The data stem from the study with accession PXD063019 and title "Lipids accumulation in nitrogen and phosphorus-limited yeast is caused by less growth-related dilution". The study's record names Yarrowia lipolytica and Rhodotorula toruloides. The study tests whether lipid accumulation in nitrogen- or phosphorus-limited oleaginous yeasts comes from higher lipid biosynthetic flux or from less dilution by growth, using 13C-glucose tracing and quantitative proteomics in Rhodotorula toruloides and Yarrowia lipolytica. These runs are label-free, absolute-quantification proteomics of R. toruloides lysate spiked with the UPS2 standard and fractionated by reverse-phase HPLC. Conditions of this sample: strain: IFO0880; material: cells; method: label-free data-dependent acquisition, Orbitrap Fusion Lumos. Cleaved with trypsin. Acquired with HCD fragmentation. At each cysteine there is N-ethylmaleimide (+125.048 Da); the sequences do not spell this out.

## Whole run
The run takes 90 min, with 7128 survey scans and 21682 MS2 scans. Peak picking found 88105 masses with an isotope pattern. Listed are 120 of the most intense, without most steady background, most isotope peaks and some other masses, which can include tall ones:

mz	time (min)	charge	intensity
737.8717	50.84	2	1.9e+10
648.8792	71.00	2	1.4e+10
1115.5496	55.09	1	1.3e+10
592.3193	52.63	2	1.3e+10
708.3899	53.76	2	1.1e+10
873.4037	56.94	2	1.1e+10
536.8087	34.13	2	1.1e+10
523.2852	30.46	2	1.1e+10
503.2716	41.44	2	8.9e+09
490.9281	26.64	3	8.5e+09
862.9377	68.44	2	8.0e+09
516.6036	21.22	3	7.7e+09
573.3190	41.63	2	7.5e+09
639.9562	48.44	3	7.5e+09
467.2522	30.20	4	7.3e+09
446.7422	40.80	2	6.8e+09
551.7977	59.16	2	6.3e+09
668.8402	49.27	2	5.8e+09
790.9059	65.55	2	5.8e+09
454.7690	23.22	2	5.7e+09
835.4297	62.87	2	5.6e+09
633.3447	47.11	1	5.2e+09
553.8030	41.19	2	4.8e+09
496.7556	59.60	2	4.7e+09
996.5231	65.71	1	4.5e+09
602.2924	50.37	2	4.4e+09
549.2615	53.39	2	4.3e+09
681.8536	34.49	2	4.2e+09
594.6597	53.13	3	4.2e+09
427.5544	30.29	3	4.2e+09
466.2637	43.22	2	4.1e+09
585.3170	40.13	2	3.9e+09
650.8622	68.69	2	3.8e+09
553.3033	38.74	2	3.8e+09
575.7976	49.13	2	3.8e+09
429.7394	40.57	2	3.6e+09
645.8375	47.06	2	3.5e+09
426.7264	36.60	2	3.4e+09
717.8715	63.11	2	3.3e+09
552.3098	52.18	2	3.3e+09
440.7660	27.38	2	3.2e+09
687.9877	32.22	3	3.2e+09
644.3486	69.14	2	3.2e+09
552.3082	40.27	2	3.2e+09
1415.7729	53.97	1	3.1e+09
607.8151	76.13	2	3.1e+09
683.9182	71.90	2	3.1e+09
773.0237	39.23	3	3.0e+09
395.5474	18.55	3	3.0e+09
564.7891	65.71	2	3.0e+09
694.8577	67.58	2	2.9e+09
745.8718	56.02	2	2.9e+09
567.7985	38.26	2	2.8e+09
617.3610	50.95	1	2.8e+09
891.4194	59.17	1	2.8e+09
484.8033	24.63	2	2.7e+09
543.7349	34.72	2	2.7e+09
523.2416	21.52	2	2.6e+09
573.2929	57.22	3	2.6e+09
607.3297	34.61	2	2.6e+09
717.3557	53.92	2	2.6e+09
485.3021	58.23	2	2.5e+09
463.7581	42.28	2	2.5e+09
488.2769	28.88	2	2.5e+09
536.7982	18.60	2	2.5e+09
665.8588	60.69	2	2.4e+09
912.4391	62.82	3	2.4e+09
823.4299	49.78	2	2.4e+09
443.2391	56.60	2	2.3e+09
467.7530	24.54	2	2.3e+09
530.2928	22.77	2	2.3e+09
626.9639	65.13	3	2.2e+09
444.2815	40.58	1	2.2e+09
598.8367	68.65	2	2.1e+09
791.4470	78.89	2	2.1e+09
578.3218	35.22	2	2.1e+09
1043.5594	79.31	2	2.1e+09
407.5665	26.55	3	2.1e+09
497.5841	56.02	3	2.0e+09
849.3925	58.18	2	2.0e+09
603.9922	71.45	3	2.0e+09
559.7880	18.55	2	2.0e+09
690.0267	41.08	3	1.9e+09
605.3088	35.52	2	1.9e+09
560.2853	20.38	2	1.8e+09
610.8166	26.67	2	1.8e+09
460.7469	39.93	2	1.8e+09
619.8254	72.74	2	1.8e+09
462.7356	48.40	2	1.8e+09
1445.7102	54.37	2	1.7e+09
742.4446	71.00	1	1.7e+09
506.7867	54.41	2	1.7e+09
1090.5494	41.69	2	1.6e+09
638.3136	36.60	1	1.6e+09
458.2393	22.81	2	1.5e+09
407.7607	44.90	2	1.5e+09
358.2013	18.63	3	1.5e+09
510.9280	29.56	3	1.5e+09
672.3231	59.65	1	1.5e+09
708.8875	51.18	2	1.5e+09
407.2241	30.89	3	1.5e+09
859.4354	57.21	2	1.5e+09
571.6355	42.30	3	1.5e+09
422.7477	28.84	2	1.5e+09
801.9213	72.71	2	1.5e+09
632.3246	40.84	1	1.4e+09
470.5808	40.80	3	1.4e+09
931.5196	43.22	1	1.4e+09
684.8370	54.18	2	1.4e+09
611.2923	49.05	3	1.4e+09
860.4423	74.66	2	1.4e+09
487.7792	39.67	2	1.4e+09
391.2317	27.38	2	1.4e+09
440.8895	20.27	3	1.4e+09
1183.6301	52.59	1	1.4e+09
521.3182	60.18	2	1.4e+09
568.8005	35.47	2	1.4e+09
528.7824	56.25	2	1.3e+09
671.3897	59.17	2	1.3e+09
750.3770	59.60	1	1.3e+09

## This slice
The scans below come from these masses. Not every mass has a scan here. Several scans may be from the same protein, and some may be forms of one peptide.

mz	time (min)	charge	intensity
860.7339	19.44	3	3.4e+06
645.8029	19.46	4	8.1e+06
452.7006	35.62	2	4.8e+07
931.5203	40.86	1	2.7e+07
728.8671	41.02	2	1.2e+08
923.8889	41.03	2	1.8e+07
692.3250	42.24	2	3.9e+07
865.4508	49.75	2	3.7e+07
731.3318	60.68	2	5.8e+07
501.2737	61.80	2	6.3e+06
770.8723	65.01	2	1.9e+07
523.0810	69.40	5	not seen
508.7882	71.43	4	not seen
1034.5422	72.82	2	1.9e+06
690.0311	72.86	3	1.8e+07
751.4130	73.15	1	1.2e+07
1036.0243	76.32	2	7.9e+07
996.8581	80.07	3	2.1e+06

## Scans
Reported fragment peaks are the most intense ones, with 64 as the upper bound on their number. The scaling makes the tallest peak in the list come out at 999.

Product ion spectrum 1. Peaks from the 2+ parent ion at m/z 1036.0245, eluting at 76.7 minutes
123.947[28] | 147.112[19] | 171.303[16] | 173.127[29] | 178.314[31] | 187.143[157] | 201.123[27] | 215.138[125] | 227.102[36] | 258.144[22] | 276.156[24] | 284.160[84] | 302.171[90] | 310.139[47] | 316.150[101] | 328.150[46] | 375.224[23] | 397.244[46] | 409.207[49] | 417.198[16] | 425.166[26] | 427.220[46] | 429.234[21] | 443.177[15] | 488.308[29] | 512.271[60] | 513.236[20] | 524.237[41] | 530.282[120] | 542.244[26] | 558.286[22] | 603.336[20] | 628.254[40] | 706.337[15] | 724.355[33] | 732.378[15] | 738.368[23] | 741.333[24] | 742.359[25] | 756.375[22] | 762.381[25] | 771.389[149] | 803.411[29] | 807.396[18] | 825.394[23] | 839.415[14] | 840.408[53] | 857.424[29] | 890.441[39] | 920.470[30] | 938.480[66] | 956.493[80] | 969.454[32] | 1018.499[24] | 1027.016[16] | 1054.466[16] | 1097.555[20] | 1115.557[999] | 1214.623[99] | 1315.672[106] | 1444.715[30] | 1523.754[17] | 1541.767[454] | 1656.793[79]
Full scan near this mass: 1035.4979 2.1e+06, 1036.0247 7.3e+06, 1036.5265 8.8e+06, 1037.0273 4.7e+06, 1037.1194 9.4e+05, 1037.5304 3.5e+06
Marked peaks: 147.112 = y1 +K, 276.156 = y2 +E, 375.224 = y3 +V, 488.308 = y4 +L, 603.336 = y5 +D, 732.378 = y6 +E, 803.411 = y7 +A, 890.441 = y8 +S, 1018.499 = y9 +Q, 1115.557 = y10 +P, 558.286 = y10²⁺, 1214.623 = y11 +V, 1315.672 = y12 +T, 1444.715 = y13 +E, 1541.767 = y14 +P, 771.389 = y14²⁺, 1656.793 = y15 +D, 215.138 = b2 +TL, 302.171 = b3 +S, 530.282 = b5 +LD, 756.375 = b7 +PE, 857.424 = b8 +T, 956.493 = b9 +V, 258.144 = y2-H2O, 1097.555 = y10-H2O, 1523.754 = y14-H2O, 762.381 = y14-H2O²⁺, 284.160 = b3-H2O, 397.244 = b4-H2O, 512.271 = b5-H2O, 738.368 = b7-H2O, 839.415 = b8-H2O, 938.480 = b9-H2O, 187.143 = a2, 1027.016 = prec-H2O²⁺, 173.127 = internal-LS-CO, 201.123 = internal-LS, 227.102 = internal-PE, 310.139 = internal-PET-H2O, 316.150 = internal-SLD, 328.150 = internal-PET, 427.220 = internal-PETV, 429.234 = internal-LSLD, 443.177 = internal-DPET, 628.254 = internal-PQSAED
Peptide call: TLSLDPETVPQSAEDLVEK
Probability: 99%
Source protein: Phosphatidylethanolamine N-methyltransferase (FGENESH: predicted gene_13.185, A0A0K3CLF7)

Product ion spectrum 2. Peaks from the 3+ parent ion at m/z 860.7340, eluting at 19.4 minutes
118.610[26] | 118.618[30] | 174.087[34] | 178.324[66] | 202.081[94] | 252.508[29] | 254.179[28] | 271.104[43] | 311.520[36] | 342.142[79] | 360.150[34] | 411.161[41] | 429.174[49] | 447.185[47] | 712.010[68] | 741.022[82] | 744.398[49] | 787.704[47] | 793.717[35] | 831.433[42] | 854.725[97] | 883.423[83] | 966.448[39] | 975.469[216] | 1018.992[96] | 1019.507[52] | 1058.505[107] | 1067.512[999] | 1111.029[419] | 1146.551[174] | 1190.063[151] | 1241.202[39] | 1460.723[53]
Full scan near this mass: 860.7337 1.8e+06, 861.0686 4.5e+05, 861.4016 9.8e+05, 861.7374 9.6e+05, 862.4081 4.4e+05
Marked peaks: 744.398 = y6, 831.433 = y7 +S, 1019.507 = y9 +ST, 1460.723 = y14, 883.423 = y17²⁺ +PAH, 975.469 = y19²⁺ +PS, 1018.992 = y20²⁺ +S, 1067.512 = y21²⁺ +P, 1111.029 = y22²⁺ +S, 1146.551 = y23²⁺ +A, 1190.063 = y24²⁺ +S, 202.081 = b2 +NS, 360.150 = b4 +SA, 447.185 = b5 +S, 966.448 = y19-H2O²⁺, 1058.505 = y21-H2O²⁺, 271.104 = b3-H2O, 342.142 = b4-H2O, 429.174 = b5-H2O, 174.087 = a2, 854.725 = prec-H2O³⁺
Peptide call: NSSASPSPSPAHSPAADSTSPTNERK
Probability: 90%
Source protein: BY PROTMAP: gi|342319977|gb|EGU11922.1| putative Telomere maintenance protein [Rhodotorula glutinis ATCC 204091] (FGENESH: predicted gene_9.99, A0A0K3CJQ7)

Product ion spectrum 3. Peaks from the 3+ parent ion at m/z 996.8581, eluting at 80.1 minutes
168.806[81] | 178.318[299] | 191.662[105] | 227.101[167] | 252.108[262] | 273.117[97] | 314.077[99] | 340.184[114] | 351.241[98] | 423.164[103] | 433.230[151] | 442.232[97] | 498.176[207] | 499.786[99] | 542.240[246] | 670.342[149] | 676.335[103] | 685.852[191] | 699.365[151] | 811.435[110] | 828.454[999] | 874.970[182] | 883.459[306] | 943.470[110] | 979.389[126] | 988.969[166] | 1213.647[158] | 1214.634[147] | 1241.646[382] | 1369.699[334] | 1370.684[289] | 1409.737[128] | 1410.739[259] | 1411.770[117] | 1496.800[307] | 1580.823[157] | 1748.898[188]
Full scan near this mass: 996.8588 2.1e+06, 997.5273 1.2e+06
Marked peaks: 828.454 = y8, 943.470 = y9 +D, 1369.699 = y13, 883.459 = b9, 442.232 = b9²⁺, 1241.646 = b13, 1409.737 = b15 +PA, 811.435 = y8-NH3, 676.335 = y13-H2O²⁺, 433.230 = b9-H2O²⁺, 1213.647 = a13, 340.184 = internal-LPE, 542.240 = internal-PELSD
Peptide call: RPSAELASALSSAPAPLPELSDPPLASTSR
Probability: 60%
Source protein: non-specific serine/threonine protein kinase (AAT19DRAFT_14437, A0A2T0ABR5), if the peptide is right

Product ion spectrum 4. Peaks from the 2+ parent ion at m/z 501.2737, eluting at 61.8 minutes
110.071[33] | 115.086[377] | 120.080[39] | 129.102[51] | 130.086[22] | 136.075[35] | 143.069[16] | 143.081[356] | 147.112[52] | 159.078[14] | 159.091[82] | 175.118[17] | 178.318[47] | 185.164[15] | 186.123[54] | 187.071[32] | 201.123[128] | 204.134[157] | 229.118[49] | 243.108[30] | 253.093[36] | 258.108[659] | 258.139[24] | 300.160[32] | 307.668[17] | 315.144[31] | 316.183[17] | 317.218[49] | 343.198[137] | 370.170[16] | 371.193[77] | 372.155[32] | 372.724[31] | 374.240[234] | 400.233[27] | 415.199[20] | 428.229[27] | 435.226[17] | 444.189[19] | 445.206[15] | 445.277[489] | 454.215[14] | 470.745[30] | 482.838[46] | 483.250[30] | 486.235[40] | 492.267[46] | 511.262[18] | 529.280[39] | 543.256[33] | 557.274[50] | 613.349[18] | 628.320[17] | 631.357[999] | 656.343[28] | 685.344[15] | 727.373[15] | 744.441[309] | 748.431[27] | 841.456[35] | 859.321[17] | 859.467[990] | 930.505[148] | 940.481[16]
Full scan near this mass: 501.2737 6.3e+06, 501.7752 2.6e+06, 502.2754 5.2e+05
Marked peaks: 147.112 = y1 +K, 204.134 = y2 +G, 317.218 = y3 +L, 374.240 = y4 +G, 445.277 = y5 +A, 631.357 = y6 +W, 316.183 = y6²⁺, 744.441 = y7 +L, 372.724 = y7²⁺, 859.467 = y8 +D, 930.505 = y9 +A, 143.081 = b2 +AA, 258.108 = b3 +D, 371.193 = b4 +L, 557.274 = b5 +W, 129.102 = y1-H2O, 130.086 = y1-NH3, 186.123 = y2-H2O, 307.668 = y6-NH3²⁺, 841.456 = y8-H2O, 115.086 = a2, 343.198 = a4, 529.280 = a5, 492.267 = prec-H2O²⁺, 159.078 = internal-AD-CO, 187.071 = internal-AD, 201.123 = internal-DL-CO, 229.118 = internal-DL, 315.144 = internal-WAG, 415.199 = internal-DLW, 428.229 = internal-LWAG, 486.235 = internal-ADLW, 159.091 = W immonium
Peptide call: AADLWAGLGK
Probability: 99%
Source protein: Mitochondrial K+-H+ exchange-related-domain containing protein (FGENESH: predicted gene_15.108, A0A0K3CUL2)

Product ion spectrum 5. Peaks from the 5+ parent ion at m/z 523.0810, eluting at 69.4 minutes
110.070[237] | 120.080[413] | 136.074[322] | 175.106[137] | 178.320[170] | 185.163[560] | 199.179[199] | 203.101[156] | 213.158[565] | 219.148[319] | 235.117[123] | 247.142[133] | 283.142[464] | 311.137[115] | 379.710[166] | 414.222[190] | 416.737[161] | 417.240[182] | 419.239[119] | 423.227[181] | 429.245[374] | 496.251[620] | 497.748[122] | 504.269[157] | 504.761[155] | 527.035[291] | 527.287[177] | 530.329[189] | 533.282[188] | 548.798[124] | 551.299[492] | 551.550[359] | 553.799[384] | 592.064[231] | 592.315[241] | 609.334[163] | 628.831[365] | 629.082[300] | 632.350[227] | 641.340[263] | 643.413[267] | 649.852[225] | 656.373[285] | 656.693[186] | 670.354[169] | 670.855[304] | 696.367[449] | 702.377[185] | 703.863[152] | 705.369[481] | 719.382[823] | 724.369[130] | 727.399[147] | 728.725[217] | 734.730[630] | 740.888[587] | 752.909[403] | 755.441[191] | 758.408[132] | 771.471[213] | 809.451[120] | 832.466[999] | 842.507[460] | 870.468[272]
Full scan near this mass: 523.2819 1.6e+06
Marked peaks: 429.245 = y4, 656.373 = y7 +GGL, 755.441 = y8 +V, 870.468 = y9 +D, 504.269 = y10²⁺ +H, 553.799 = y11²⁺ +V, 696.367 = y14²⁺ +GID, 752.909 = y15²⁺ +L, 809.451 = y16²⁺ +L, 656.693 = y20³⁺, 702.377 = y21³⁺ +H, 734.730 = y22³⁺ +P, 247.142 = b2 +VF, 497.748 = b9²⁺, 219.148 = a2, 283.142 = internal-PQG, 110.070 = H immonium, 120.080 = F immonium, 136.074 = Y immonium
Peptide call: VFYPHGVGHLLGIDVHDVGGLPQGK
Probability: 99%
Source protein: BY PROTMAP: gi|472580857|gb|EMS18624.1| Xaa-Pro dipeptidase [Rhodosporidium toruloides NP11] gi|647403497|emb|CDR49611.1| RHTO0S28e01640g1_1 [Rhodosporidium toruloides] (FGENESH: predicted gene_5.200, A0A0K3CAP4)

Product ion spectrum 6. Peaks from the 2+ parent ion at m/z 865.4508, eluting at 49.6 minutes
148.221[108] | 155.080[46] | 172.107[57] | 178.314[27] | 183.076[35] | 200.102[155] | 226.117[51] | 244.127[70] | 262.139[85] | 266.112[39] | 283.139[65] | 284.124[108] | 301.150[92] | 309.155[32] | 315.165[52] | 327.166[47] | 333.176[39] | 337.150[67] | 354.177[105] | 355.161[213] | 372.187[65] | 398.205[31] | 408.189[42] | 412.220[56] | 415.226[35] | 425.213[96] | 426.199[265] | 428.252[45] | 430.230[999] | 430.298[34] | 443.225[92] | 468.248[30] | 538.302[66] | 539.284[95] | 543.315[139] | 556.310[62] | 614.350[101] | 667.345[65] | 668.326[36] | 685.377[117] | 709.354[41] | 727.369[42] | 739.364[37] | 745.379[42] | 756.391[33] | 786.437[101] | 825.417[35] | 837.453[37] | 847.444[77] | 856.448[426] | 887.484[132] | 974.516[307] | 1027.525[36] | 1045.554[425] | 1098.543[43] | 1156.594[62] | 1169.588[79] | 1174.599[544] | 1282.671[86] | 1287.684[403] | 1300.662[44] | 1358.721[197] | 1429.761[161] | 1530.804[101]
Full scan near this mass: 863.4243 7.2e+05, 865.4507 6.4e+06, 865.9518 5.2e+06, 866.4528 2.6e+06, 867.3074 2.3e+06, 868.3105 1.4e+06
Marked peaks: 262.139 = y2 +DK, 333.176 = y3 +A, 430.230 = y4 +P, 543.315 = y5 +L, 614.350 = y6 +A, 786.437 = y8 +TA, 887.484 = y9 +T, 974.516 = y10 +S, 1045.554 = y11 +A, 1174.599 = y12 +E, 1287.684 = y13 +L, 1358.721 = y14 +A, 1429.761 = y15 +A, 1530.804 = y16 +T, 200.102 = b2 +QA, 301.150 = b3 +T, 372.187 = b4 +A, 443.225 = b5 +A, 556.310 = b6 +L, 756.391 = b8 +EA, 1300.662 = b14, 244.127 = y2-H2O, 315.165 = y3-H2O, 412.220 = y4-H2O, 1156.594 = y12-H2O, 183.076 = b2-NH3, 283.139 = b3-H2O, 284.124 = b3-NH3, 354.177 = b4-H2O, 355.161 = b4-NH3, 425.213 = b5-H2O, 426.199 = b5-NH3, 538.302 = b6-H2O, 539.284 = b6-NH3, 667.345 = b7-H2O, 668.326 = b7-NH3, 739.364 = b8-NH3, 825.417 = b9-H2O, 1098.543 = b12-H2O, 1169.588 = b13-H2O, 1282.671 = b14-H2O, 172.107 = a2, 856.448 = prec-H2O²⁺
Peptide call: QATAALEASTTAALPADK
Probability: 99%
Source protein: Phosphatidylethanolamine N-methyltransferase (FGENESH: predicted gene_13.185, A0A0K3CLF7)

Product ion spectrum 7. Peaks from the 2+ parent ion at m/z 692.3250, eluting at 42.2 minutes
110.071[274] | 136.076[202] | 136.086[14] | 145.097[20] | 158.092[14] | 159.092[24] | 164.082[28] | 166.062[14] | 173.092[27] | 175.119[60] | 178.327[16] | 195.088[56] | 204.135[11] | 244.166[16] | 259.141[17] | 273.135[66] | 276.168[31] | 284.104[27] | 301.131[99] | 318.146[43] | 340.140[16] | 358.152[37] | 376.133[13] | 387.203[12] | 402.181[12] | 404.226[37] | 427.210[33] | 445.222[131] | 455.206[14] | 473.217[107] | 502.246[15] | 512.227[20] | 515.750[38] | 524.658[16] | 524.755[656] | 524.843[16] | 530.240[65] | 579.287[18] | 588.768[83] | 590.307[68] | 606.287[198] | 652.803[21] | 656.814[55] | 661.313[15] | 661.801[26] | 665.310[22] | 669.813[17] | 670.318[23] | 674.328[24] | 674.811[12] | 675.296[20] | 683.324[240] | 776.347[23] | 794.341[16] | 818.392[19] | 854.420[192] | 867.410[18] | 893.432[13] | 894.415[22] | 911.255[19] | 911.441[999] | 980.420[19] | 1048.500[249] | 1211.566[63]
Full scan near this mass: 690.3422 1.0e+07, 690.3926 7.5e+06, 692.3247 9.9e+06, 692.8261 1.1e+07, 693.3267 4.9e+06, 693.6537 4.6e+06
Marked peaks: 175.119 = y1 +R, 276.168 = y2 +T, 404.226 = y3 +Q, 590.307 = y4 +W, 854.420 = y6 +YT, 911.441 = y7 +G, 1048.500 = y8 +H, 524.755 = y8²⁺, 1211.566 = y9 +Y, 606.287 = y9²⁺, 656.814 = y10²⁺ +T, 173.092 = b2 +AT, 473.217 = b4 +YH, 530.240 = b5 +G, 158.092 = y1-NH3, 259.141 = y2-NH3, 387.203 = y3-NH3, 674.328 = y5-NH3, 893.432 = y7-H2O, 894.415 = y7-NH3, 515.750 = y8-H2O²⁺, 318.146 = b3-H2O, 455.206 = b4-H2O, 512.227 = b5-H2O, 675.296 = b6-H2O, 776.347 = b7-H2O, 145.097 = a2, 445.222 = a4, 502.246 = a5, 683.324 = prec-H2O²⁺, 195.088 = internal-HG, 273.135 = internal-YH-CO, 301.131 = internal-YH, 358.152 = internal-YHG, 402.181 = internal-TYH, 110.071 = H immonium, 136.076 = Y immonium, 159.092 = W immonium
Peptide call: ATYHGYTWQTR
Probability: 99%
Source protein: BY PROTMAP: gi|342319977|gb|EGU11922.1| putative Telomere maintenance protein [Rhodotorula glutinis ATCC 204091] (FGENESH: predicted gene_9.99, A0A0K3CJQ7)

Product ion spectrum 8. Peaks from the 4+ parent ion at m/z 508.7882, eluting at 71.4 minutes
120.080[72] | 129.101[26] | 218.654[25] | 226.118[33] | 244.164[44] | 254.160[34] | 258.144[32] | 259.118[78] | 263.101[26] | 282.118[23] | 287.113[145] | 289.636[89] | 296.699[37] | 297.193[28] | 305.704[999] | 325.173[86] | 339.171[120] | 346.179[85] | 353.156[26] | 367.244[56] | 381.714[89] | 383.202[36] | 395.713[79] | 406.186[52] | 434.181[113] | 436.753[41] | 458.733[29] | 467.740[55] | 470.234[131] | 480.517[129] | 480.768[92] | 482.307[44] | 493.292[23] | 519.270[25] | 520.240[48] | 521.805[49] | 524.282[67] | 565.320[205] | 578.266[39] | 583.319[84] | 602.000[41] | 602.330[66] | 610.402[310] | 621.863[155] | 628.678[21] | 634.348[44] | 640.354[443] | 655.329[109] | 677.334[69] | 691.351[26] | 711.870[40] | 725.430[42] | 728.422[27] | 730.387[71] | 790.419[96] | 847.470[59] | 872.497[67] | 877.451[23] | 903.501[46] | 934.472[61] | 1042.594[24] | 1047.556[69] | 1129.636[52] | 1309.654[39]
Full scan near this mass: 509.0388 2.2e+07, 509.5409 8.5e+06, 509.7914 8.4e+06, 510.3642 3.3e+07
Marked peaks: 244.164 = y2 +PK, 610.402 = y5 +PRL, 305.704 = y5²⁺, 725.430 = y6 +D, 872.497 = y7 +F, 436.753 = y7²⁺, 493.292 = y8²⁺ +L, 1042.594 = y9 +G, 521.805 = y9²⁺, 1129.636 = y10 +S, 565.320 = y10²⁺, 621.863 = y11²⁺ +L, 728.422 = y13²⁺ +NV, 847.470 = y15²⁺ +TH, 640.354 = y17³⁺ +PQ, 480.517 = y17⁴⁺, 691.351 = b6, 346.179 = b6²⁺, 790.419 = b7 +V, 395.713 = b7²⁺, 903.501 = b8 +L, 1047.556 = b10 +SG, 524.282 = b10²⁺, 711.870 = b13²⁺ +LFD, 129.101 = y1-H2O, 297.193 = y5-NH3²⁺, 226.118 = internal-PQ, 254.160 = internal-PR, 258.144 = internal-LSG, 263.101 = internal-FD, 353.156 = internal-THN, 367.244 = internal-PRL, 578.266 = internal-PQTHN, 677.334 = internal-PQTHNV, 120.080 = F immonium, 480.768 = y17⁴⁺ M+1
Peptide call: IPQTHNVLSGLFDPRLPK
Probability: 99%
Source protein: Phosphatidylethanolamine N-methyltransferase (FGENESH: predicted gene_13.185, A0A0K3CLF7)

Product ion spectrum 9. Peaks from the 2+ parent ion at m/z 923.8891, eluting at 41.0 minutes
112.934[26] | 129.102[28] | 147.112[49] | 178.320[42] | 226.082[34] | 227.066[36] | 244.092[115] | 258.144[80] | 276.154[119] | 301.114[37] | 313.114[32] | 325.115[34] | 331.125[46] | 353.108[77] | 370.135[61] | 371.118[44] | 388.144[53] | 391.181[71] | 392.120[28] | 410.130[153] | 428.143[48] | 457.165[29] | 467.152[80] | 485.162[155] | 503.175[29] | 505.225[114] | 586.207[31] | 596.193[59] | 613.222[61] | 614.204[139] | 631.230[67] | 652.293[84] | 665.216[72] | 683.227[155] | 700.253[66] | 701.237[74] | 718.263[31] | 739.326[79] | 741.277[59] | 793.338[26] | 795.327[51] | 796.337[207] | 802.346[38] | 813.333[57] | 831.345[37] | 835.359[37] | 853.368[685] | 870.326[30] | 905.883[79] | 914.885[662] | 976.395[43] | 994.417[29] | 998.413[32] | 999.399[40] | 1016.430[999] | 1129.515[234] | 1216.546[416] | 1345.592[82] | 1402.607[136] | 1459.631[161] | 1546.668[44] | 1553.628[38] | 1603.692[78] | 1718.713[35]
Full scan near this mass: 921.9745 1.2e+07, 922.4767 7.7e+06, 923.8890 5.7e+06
Marked peaks: 147.112 = y1 +K, 276.154 = y2 +E, 391.181 = y3 +D, 505.225 = y4 +N, 652.293 = y5 +F, 739.326 = y6 +S, 853.368 = y8 +GG, 1016.430 = y9 +Y, 1129.515 = y10 +I, 1216.546 = y11 +S, 1345.592 = y12 +E, 1402.607 = y13 +G, 1459.631 = y14 +G, 1546.668 = y15 +S, 1603.692 = y16 +G, 802.346 = y16²⁺, 1718.713 = y17 +D, 244.092 = b2 +QD, 301.114 = b3 +G, 388.144 = b4 +S, 631.230 = b7 +GGE, 718.263 = b8 +S, 831.345 = b9 +I, 994.417 = b10 +Y, 129.102 = y1-H2O, 258.144 = y2-H2O, 835.359 = y8-H2O, 998.413 = y9-H2O, 999.399 = y9-NH3, 793.338 = y16-H2O²⁺, 226.082 = b2-H2O, 227.066 = b2-NH3, 370.135 = b4-H2O, 371.118 = b4-NH3, 428.143 = b5-NH3, 485.162 = b6-NH3, 613.222 = b7-H2O, 614.204 = b7-NH3, 700.253 = b8-H2O, 701.237 = b8-NH3, 813.333 = b9-H2O, 976.395 = b10-H2O, 914.885 = prec-H2O²⁺, 331.125 = internal-SGGE
Peptide call: QDGSGGESIYGGSFNDEK
Probability: 99%
Source protein: peptidylprolyl isomerase (AAT19DRAFT_15952, A0A2T0A5A3)

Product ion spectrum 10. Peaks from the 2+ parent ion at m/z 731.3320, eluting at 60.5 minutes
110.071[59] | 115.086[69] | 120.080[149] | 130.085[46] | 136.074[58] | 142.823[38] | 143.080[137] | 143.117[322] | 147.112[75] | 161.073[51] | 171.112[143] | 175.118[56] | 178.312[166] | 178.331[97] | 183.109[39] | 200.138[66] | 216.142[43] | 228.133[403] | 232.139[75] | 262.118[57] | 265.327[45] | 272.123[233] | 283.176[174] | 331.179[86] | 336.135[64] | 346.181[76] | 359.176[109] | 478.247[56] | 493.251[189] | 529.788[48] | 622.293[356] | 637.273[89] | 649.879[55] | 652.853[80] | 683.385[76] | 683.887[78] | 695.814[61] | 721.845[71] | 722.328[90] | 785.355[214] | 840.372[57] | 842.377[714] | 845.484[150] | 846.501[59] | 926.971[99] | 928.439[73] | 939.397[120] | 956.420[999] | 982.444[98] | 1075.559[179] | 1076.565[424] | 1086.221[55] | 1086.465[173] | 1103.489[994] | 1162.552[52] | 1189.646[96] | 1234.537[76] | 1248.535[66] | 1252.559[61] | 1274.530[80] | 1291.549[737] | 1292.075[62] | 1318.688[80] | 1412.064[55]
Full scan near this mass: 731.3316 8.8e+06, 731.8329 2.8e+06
Marked peaks: 175.118 = y1 +R, 232.139 = y2 +G, 346.181 = y3 +N, 493.251 = y4 +F, 622.293 = y5 +E, 785.355 = y6 +Y, 842.377 = y7 +G, 956.420 = y8 +N, 1103.489 = y9 +F, 1234.537 = y10 +M, 1291.549 = y11 +G, 695.814 = y12²⁺ +V, 171.112 = b2 +AV, 228.133 = b3 +G, 359.176 = b4 +M, 840.372 = b8, 939.397 = y8-NH3, 1086.465 = y9-NH3, 1274.530 = y11-NH3, 637.273 = y11-H2O²⁺, 143.117 = a2, 200.138 = a3, 331.179 = a4, 722.328 = prec-H2O²⁺, 262.118 = internal-FN, 336.135 = internal-GMF, 120.080 = F immonium, 136.074 = Y immonium
Peptide call: AVGMFNGYEFNGR
Probability: 99%
Source protein: BY PROTMAP: gi|342319977|gb|EGU11922.1| putative Telomere maintenance protein [Rhodotorula glutinis ATCC 204091] (FGENESH: predicted gene_9.99, A0A0K3CJQ7)

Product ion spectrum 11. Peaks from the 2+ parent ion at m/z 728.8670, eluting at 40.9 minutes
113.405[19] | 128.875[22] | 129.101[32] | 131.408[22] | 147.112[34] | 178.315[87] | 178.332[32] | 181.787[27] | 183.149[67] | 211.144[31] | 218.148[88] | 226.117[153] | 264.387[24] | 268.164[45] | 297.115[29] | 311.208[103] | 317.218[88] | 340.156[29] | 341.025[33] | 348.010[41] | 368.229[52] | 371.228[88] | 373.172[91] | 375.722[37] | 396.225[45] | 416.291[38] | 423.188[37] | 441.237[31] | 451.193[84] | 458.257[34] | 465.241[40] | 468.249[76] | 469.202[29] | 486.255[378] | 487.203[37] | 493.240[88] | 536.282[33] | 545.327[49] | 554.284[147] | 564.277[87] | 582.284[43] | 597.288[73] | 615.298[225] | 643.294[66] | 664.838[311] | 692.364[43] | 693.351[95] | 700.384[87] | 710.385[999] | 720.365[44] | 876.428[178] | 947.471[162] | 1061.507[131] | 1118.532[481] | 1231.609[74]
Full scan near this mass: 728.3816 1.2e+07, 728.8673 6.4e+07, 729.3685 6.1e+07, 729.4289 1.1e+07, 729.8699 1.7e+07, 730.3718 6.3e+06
Marked peaks: 147.112 = y1 +K, 218.148 = y2 +A, 317.218 = y3 +V, 416.291 = y4 +V, 545.327 = y5 +E, 876.428 = y8 +SED, 947.471 = y9 +A, 1061.507 = y10 +N, 1118.532 = y11 +G, 1231.609 = y12 +L, 664.838 = y13²⁺ +P, 693.351 = y14²⁺ +G, 226.117 = b3 +AGP, 396.225 = b5 +LG, 129.101 = y1-H2O, 465.241 = y9-H2O²⁺, 493.240 = b6-NH3, 564.277 = b7-NH3, 368.229 = a5, 720.365 = prec-NH3²⁺, 268.164 = internal-GPL
Peptide call: AGPLGNASEDEVVAK
Probability: 99%
Source protein: BY PROTMAP: gi|472580857|gb|EMS18624.1| Xaa-Pro dipeptidase [Rhodosporidium toruloides NP11] gi|647403497|emb|CDR49611.1| RHTO0S28e01640g1_1 [Rhodosporidium toruloides] (FGENESH: predicted gene_5.200, A0A0K3CAP4)

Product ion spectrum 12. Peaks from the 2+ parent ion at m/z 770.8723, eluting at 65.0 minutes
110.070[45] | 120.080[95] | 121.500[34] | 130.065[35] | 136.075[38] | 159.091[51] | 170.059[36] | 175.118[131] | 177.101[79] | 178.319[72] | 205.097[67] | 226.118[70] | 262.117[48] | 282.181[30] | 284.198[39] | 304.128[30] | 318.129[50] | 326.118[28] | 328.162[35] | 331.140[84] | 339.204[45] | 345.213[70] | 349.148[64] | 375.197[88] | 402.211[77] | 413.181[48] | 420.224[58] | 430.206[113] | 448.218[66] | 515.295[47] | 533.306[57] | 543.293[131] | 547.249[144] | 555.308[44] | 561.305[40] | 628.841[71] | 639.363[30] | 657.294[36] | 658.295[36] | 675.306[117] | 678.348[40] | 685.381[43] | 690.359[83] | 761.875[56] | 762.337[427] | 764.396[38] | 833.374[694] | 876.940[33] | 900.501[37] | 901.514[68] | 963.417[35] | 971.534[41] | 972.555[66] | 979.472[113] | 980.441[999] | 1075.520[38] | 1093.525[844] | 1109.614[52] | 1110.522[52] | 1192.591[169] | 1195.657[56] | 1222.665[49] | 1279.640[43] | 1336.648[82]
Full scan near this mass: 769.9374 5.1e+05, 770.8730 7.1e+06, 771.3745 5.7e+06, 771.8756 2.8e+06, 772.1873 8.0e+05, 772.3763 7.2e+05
Marked peaks: 175.118 = y1 +R, 375.197 = y3 +AE, 547.249 = y5 +GD, 675.306 = y6 +Q, 762.337 = y7 +S, 833.374 = y8 +A, 980.441 = y9 +F, 1093.525 = y10 +L, 1192.591 = y11 +V, 1279.640 = y12 +S, 1336.648 = y13 +G, 205.097 = b2 +GF, 262.117 = b3 +G, 349.148 = b4 +S, 448.218 = b5 +V, 561.305 = b6 +L, 657.294 = y6-H2O, 963.417 = y9-NH3, 1075.520 = y10-H2O, 331.140 = b4-H2O, 430.206 = b5-H2O, 543.293 = b6-H2O, 690.359 = b7-H2O, 177.101 = a2, 420.224 = a5, 533.306 = a6, 761.875 = prec-H2O²⁺, 120.080 = F immonium
Peptide call: GFGSVLFASQGDAER
Probability: 99%
Source protein: BY PROTMAP: gi|342319977|gb|EGU11922.1| putative Telomere maintenance protein [Rhodotorula glutinis ATCC 204091] (FGENESH: predicted gene_9.99, A0A0K3CJQ7)

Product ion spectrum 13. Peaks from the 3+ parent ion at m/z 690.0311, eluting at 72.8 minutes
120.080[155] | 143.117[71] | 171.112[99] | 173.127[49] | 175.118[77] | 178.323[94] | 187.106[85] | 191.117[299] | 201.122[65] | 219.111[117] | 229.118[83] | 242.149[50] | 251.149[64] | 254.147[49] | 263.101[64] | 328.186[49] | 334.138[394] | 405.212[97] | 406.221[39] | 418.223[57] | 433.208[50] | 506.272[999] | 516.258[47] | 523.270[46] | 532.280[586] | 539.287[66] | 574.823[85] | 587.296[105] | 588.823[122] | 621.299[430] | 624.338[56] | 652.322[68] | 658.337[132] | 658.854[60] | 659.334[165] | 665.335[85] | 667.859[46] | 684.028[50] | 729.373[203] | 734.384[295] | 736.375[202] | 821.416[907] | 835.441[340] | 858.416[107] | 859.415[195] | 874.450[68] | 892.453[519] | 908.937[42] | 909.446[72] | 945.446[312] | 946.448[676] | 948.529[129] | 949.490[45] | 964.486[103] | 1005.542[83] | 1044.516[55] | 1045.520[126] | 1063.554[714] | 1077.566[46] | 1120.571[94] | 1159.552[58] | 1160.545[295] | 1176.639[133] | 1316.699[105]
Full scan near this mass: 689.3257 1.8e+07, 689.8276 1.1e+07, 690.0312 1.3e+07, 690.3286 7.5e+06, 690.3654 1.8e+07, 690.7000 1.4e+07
Marked peaks: 175.118 = y1 +R, 506.272 = y4 +PYA, 621.299 = y5 +D, 734.384 = y6 +I, 821.416 = y7 +S, 892.453 = y8 +A, 1005.542 = y9 +L, 1120.571 = y10 +D, 949.490 = y18²⁺, 171.112 = b2 +VA, 242.149 = b3 +A, 665.335 = b7, 736.375 = b8 +A, 835.441 = b9 +V, 418.223 = b9²⁺, 948.529 = b10 +L, 1063.554 = b11 +D, 532.280 = b11²⁺, 1176.639 = b12 +L, 588.823 = b12²⁺, 624.338 = b13²⁺ +A, 667.859 = b14²⁺ +S, 874.450 = y8-H2O, 523.270 = b11-H2O²⁺, 1316.699 = b14-H2O, 658.854 = b14-H2O²⁺, 659.334 = b14-NH3²⁺, 143.117 = a2, 684.028 = prec-H2O³⁺, 173.127 = internal-SI-CO, 201.122 = internal-SI, 229.118 = internal-LD, 328.186 = internal-VLD
Peptide call: VAATNHAAVLDLASIDPYAR
Probability: 99%
Source protein: BY PROTMAP: gi|472582658|gb|EMS20336.1| 3-methyl-2-oxobutanoate hydroxymethyltransferase [Rhodosporidium toruloides NP11] gi|647399021|emb|CDR43385.1| RHTO0S08e01156g1_1 [Rhodosporidium toruloides] (FGENESH: predicted gene_5.303, A0A0K3CEB1)
Probably mixed in: AFDVSEAAACLR (2+), giving 219.111 = b2, 334.138 = b3, 433.208 = b4, 516.258 = y3, 587.296 = y4, 658.337 = y5, 729.373 = y6, 858.416 = y7, 945.446 = y8, 1044.516 = y9

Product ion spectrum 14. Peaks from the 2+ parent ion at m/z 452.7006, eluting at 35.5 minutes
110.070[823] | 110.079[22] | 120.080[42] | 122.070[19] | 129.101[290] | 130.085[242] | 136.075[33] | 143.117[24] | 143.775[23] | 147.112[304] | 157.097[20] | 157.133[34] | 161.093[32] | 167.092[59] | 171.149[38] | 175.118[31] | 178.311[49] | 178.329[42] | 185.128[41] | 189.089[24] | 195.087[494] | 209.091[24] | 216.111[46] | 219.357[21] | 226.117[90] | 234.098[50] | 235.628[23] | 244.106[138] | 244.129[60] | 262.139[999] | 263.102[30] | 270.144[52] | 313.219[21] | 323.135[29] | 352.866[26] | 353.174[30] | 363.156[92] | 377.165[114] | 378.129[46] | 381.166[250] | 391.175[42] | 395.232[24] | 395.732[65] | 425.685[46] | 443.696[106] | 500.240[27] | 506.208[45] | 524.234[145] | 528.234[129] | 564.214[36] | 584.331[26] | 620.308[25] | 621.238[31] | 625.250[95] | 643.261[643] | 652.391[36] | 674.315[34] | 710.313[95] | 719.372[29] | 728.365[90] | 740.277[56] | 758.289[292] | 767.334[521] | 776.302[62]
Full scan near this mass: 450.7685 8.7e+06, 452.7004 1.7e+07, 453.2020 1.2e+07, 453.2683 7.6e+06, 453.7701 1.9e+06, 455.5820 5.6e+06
Marked peaks: 147.112 = y1 +K, 262.139 = y2 +D, 377.165 = y3 +D, 524.234 = y4 +F, 710.313 = y5 +W, 767.334 = y6 +G, 195.087 = b2 +HG, 381.166 = b3 +W, 528.234 = b4 +F, 643.261 = b5 +D, 758.289 = b6 +D, 129.101 = y1-H2O, 130.085 = y1-NH3, 244.129 = y2-H2O, 363.156 = b3-H2O, 625.250 = b5-H2O, 740.277 = b6-H2O, 167.092 = a2, 353.174 = a3, 500.240 = a4, 443.696 = prec-H2O²⁺, 216.111 = internal-GW-CO, 244.106 = internal-GW, 263.102 = internal-FD, 378.129 = internal-FDD, 391.175 = internal-GWF, 110.070 = H immonium, 120.080 = F immonium
Peptide call: HGWFDDK
Probability: 99%
Source protein: Phosphatidylethanolamine N-methyltransferase (FGENESH: predicted gene_13.185, A0A0K3CLF7)

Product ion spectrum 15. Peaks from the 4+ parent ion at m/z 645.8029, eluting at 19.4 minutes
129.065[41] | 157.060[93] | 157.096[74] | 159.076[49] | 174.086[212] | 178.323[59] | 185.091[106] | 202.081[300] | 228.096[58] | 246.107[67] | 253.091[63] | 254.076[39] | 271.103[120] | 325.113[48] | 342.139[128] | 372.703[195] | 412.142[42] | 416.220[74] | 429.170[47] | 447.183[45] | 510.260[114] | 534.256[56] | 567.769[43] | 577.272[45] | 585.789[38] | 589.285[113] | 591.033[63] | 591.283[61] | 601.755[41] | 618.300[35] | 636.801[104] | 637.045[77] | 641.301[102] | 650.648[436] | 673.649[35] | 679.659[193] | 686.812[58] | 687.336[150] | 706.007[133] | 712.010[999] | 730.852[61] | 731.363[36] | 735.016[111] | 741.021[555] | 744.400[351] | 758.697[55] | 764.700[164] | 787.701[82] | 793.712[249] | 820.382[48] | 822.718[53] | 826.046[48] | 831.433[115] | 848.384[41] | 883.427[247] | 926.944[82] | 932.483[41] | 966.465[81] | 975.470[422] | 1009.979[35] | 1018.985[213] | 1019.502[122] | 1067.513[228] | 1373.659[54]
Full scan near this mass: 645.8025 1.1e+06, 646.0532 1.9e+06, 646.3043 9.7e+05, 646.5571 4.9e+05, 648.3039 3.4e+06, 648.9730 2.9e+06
The same neutral mass as scan 2, in a different charge state and at about the same time. Shared peaks include scan 2's b5, y6, y7, y9, y17²⁺, y19²⁺, y20²⁺ and y21²⁺.
Marked peaks: 744.400 = y6, 372.703 = y6²⁺, 831.433 = y7 +S, 416.220 = y7²⁺, 932.483 = y8 +T, 1019.502 = y9 +S, 510.260 = y9²⁺, 567.769 = y10²⁺ +D, 1373.659 = y13 +PAA, 687.336 = y13²⁺, 730.852 = y14²⁺ +S, 883.427 = y17²⁺ +PAH, 589.285 = y17³⁺, 926.944 = y18²⁺ +S, 618.300 = y18³⁺, 975.470 = y19²⁺ +P, 650.648 = y19³⁺, 1018.985 = y20²⁺ +S, 679.659 = y20³⁺, 1067.513 = y21²⁺ +P, 712.010 = y21³⁺, 741.021 = y22³⁺ +S, 764.700 = y23³⁺ +A, 793.712 = y24³⁺ +S, 822.718 = y25³⁺ +S, 202.081 = b2 +NS, 447.183 = b5 +SAS, 966.465 = y19-H2O²⁺, 1009.979 = y20-H2O²⁺, 271.103 = b3-H2O, 342.139 = b4-H2O, 429.170 = b5-H2O, 174.086 = a2, 641.301 = prec-H2O⁴⁺, 157.096 = internal-SP-CO, 159.076 = internal-SA, 185.091 = internal-SP, 228.096 = internal-SSA-H2O, 246.107 = internal-SSA, 577.272 = internal-PSPAHS
Peptide call: NSSASPSPSPAHSPAADSTSPTNERK
Probability: 99%
Source protein: BY PROTMAP: gi|342319977|gb|EGU11922.1| putative Telomere maintenance protein [Rhodotorula glutinis ATCC 204091] (FGENESH: predicted gene_9.99, A0A0K3CJQ7)

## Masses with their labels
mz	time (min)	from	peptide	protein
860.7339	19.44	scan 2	NSSASPSPSPAHSPAADSTSPTNERK	BY PROTMAP: gi|342319977|gb|EGU11922.1| putative Telomere maintenance protein [Rhodotorula glutinis ATCC 204091] (A0A0K3CJQ7)
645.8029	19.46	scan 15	NSSASPSPSPAHSPAADSTSPTNERK	BY PROTMAP: gi|342319977|gb|EGU11922.1| putative Telomere maintenance protein [Rhodotorula glutinis ATCC 204091] (A0A0K3CJQ7)
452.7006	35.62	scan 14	HGWFDDK	Phosphatidylethanolamine N-methyltransferase (A0A0K3CLF7)
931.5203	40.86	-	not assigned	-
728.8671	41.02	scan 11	AGPLGNASEDEVVAK	BY PROTMAP: gi|472580857|gb|EMS18624.1| Xaa-Pro dipeptidase [Rhodosporidium toruloides NP11] gi|647403497|emb|CDR49611.1| RHTO0S28e01640g1_1 [Rhodosporidium toruloides] (A0A0K3CAP4)
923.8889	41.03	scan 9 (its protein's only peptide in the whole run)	QDGSGGESIYGGSFNDEK	peptidylprolyl isomerase (A0A2T0A5A3) (rests on one peptide)
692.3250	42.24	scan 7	ATYHGYTWQTR	BY PROTMAP: gi|342319977|gb|EGU11922.1| putative Telomere maintenance protein [Rhodotorula glutinis ATCC 204091] (A0A0K3CJQ7)
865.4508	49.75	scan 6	QATAALEASTTAALPADK	Phosphatidylethanolamine N-methyltransferase (A0A0K3CLF7)
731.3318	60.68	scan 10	AVGMFNGYEFNGR	BY PROTMAP: gi|342319977|gb|EGU11922.1| putative Telomere maintenance protein [Rhodotorula glutinis ATCC 204091] (A0A0K3CJQ7)
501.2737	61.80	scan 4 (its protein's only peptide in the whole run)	AADLWAGLGK	Mitochondrial K+-H+ exchange-related-domain containing protein (A0A0K3CUL2) (rests on one peptide)
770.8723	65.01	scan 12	GFGSVLFASQGDAER	BY PROTMAP: gi|342319977|gb|EGU11922.1| putative Telomere maintenance protein [Rhodotorula glutinis ATCC 204091] (A0A0K3CJQ7)
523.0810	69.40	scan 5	VFYPHGVGHLLGIDVHDVGGLPQGK	BY PROTMAP: gi|472580857|gb|EMS18624.1| Xaa-Pro dipeptidase [Rhodosporidium toruloides NP11] gi|647403497|emb|CDR49611.1| RHTO0S28e01640g1_1 [Rhodosporidium toruloides] (A0A0K3CAP4)
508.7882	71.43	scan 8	IPQTHNVLSGLFDPRLPK	Phosphatidylethanolamine N-methyltransferase (A0A0K3CLF7)
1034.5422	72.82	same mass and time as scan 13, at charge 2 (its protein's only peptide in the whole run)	VAATNHAAVLDLASIDPYAR	BY PROTMAP: gi|472582658|gb|EMS20336.1| 3-methyl-2-oxobutanoate hydroxymethyltransferase [Rhodosporidium toruloides NP11] gi|647399021|emb|CDR43385.1| RHTO0S08e01156g1_1 [Rhodosporidium toruloides] (A0A0K3CEB1) (rests on one peptide)
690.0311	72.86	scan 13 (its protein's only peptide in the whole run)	VAATNHAAVLDLASIDPYAR	BY PROTMAP: gi|472582658|gb|EMS20336.1| 3-methyl-2-oxobutanoate hydroxymethyltransferase [Rhodosporidium toruloides NP11] gi|647399021|emb|CDR43385.1| RHTO0S08e01156g1_1 [Rhodosporidium toruloides] (A0A0K3CEB1) (rests on one peptide)
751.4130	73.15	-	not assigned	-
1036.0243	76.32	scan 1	TLSLDPETVPQSAEDLVEK	Phosphatidylethanolamine N-methyltransferase (A0A0K3CLF7)
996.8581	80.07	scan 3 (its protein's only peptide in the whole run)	RPSAELASALSSAPAPLPELSDPPLASTSR (uncertain)	non-specific serine/threonine protein kinase (A0A2T0ABR5), if the peptide is right (rests on one peptide)

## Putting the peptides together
- Scans 1, 6, 8 and 14: 4 peptides of Phosphatidylethanolamine N-methyltransferase (FGENESH: predicted gene_13.185, A0A0K3CLF7). These scans cover residues 72-89, 154-160, 918-936 and 944-961 of its 1055 residues.
- Scans 2, 7, 10, 12 and 15: 4 peptides of BY PROTMAP: gi|342319977|gb|EGU11922.1| putative Telomere maintenance protein [Rhodotorula glutinis ATCC 204091] (FGENESH: predicted gene_9.99, A0A0K3CJQ7). These scans cover residues 119-129, 272-297 and 465-492 of its 1050 residues.
- Scans 5 and 11: 2 peptides of BY PROTMAP: gi|472580857|gb|EMS18624.1| Xaa-Pro dipeptidase [Rhodosporidium toruloides NP11] gi|647403497|emb|CDR49611.1| RHTO0S28e01640g1_1 [Rhodosporidium toruloides] (FGENESH: predicted gene_5.200, A0A0K3CAP4). These scans cover residues 344-358 and 367-391 of its 485 residues.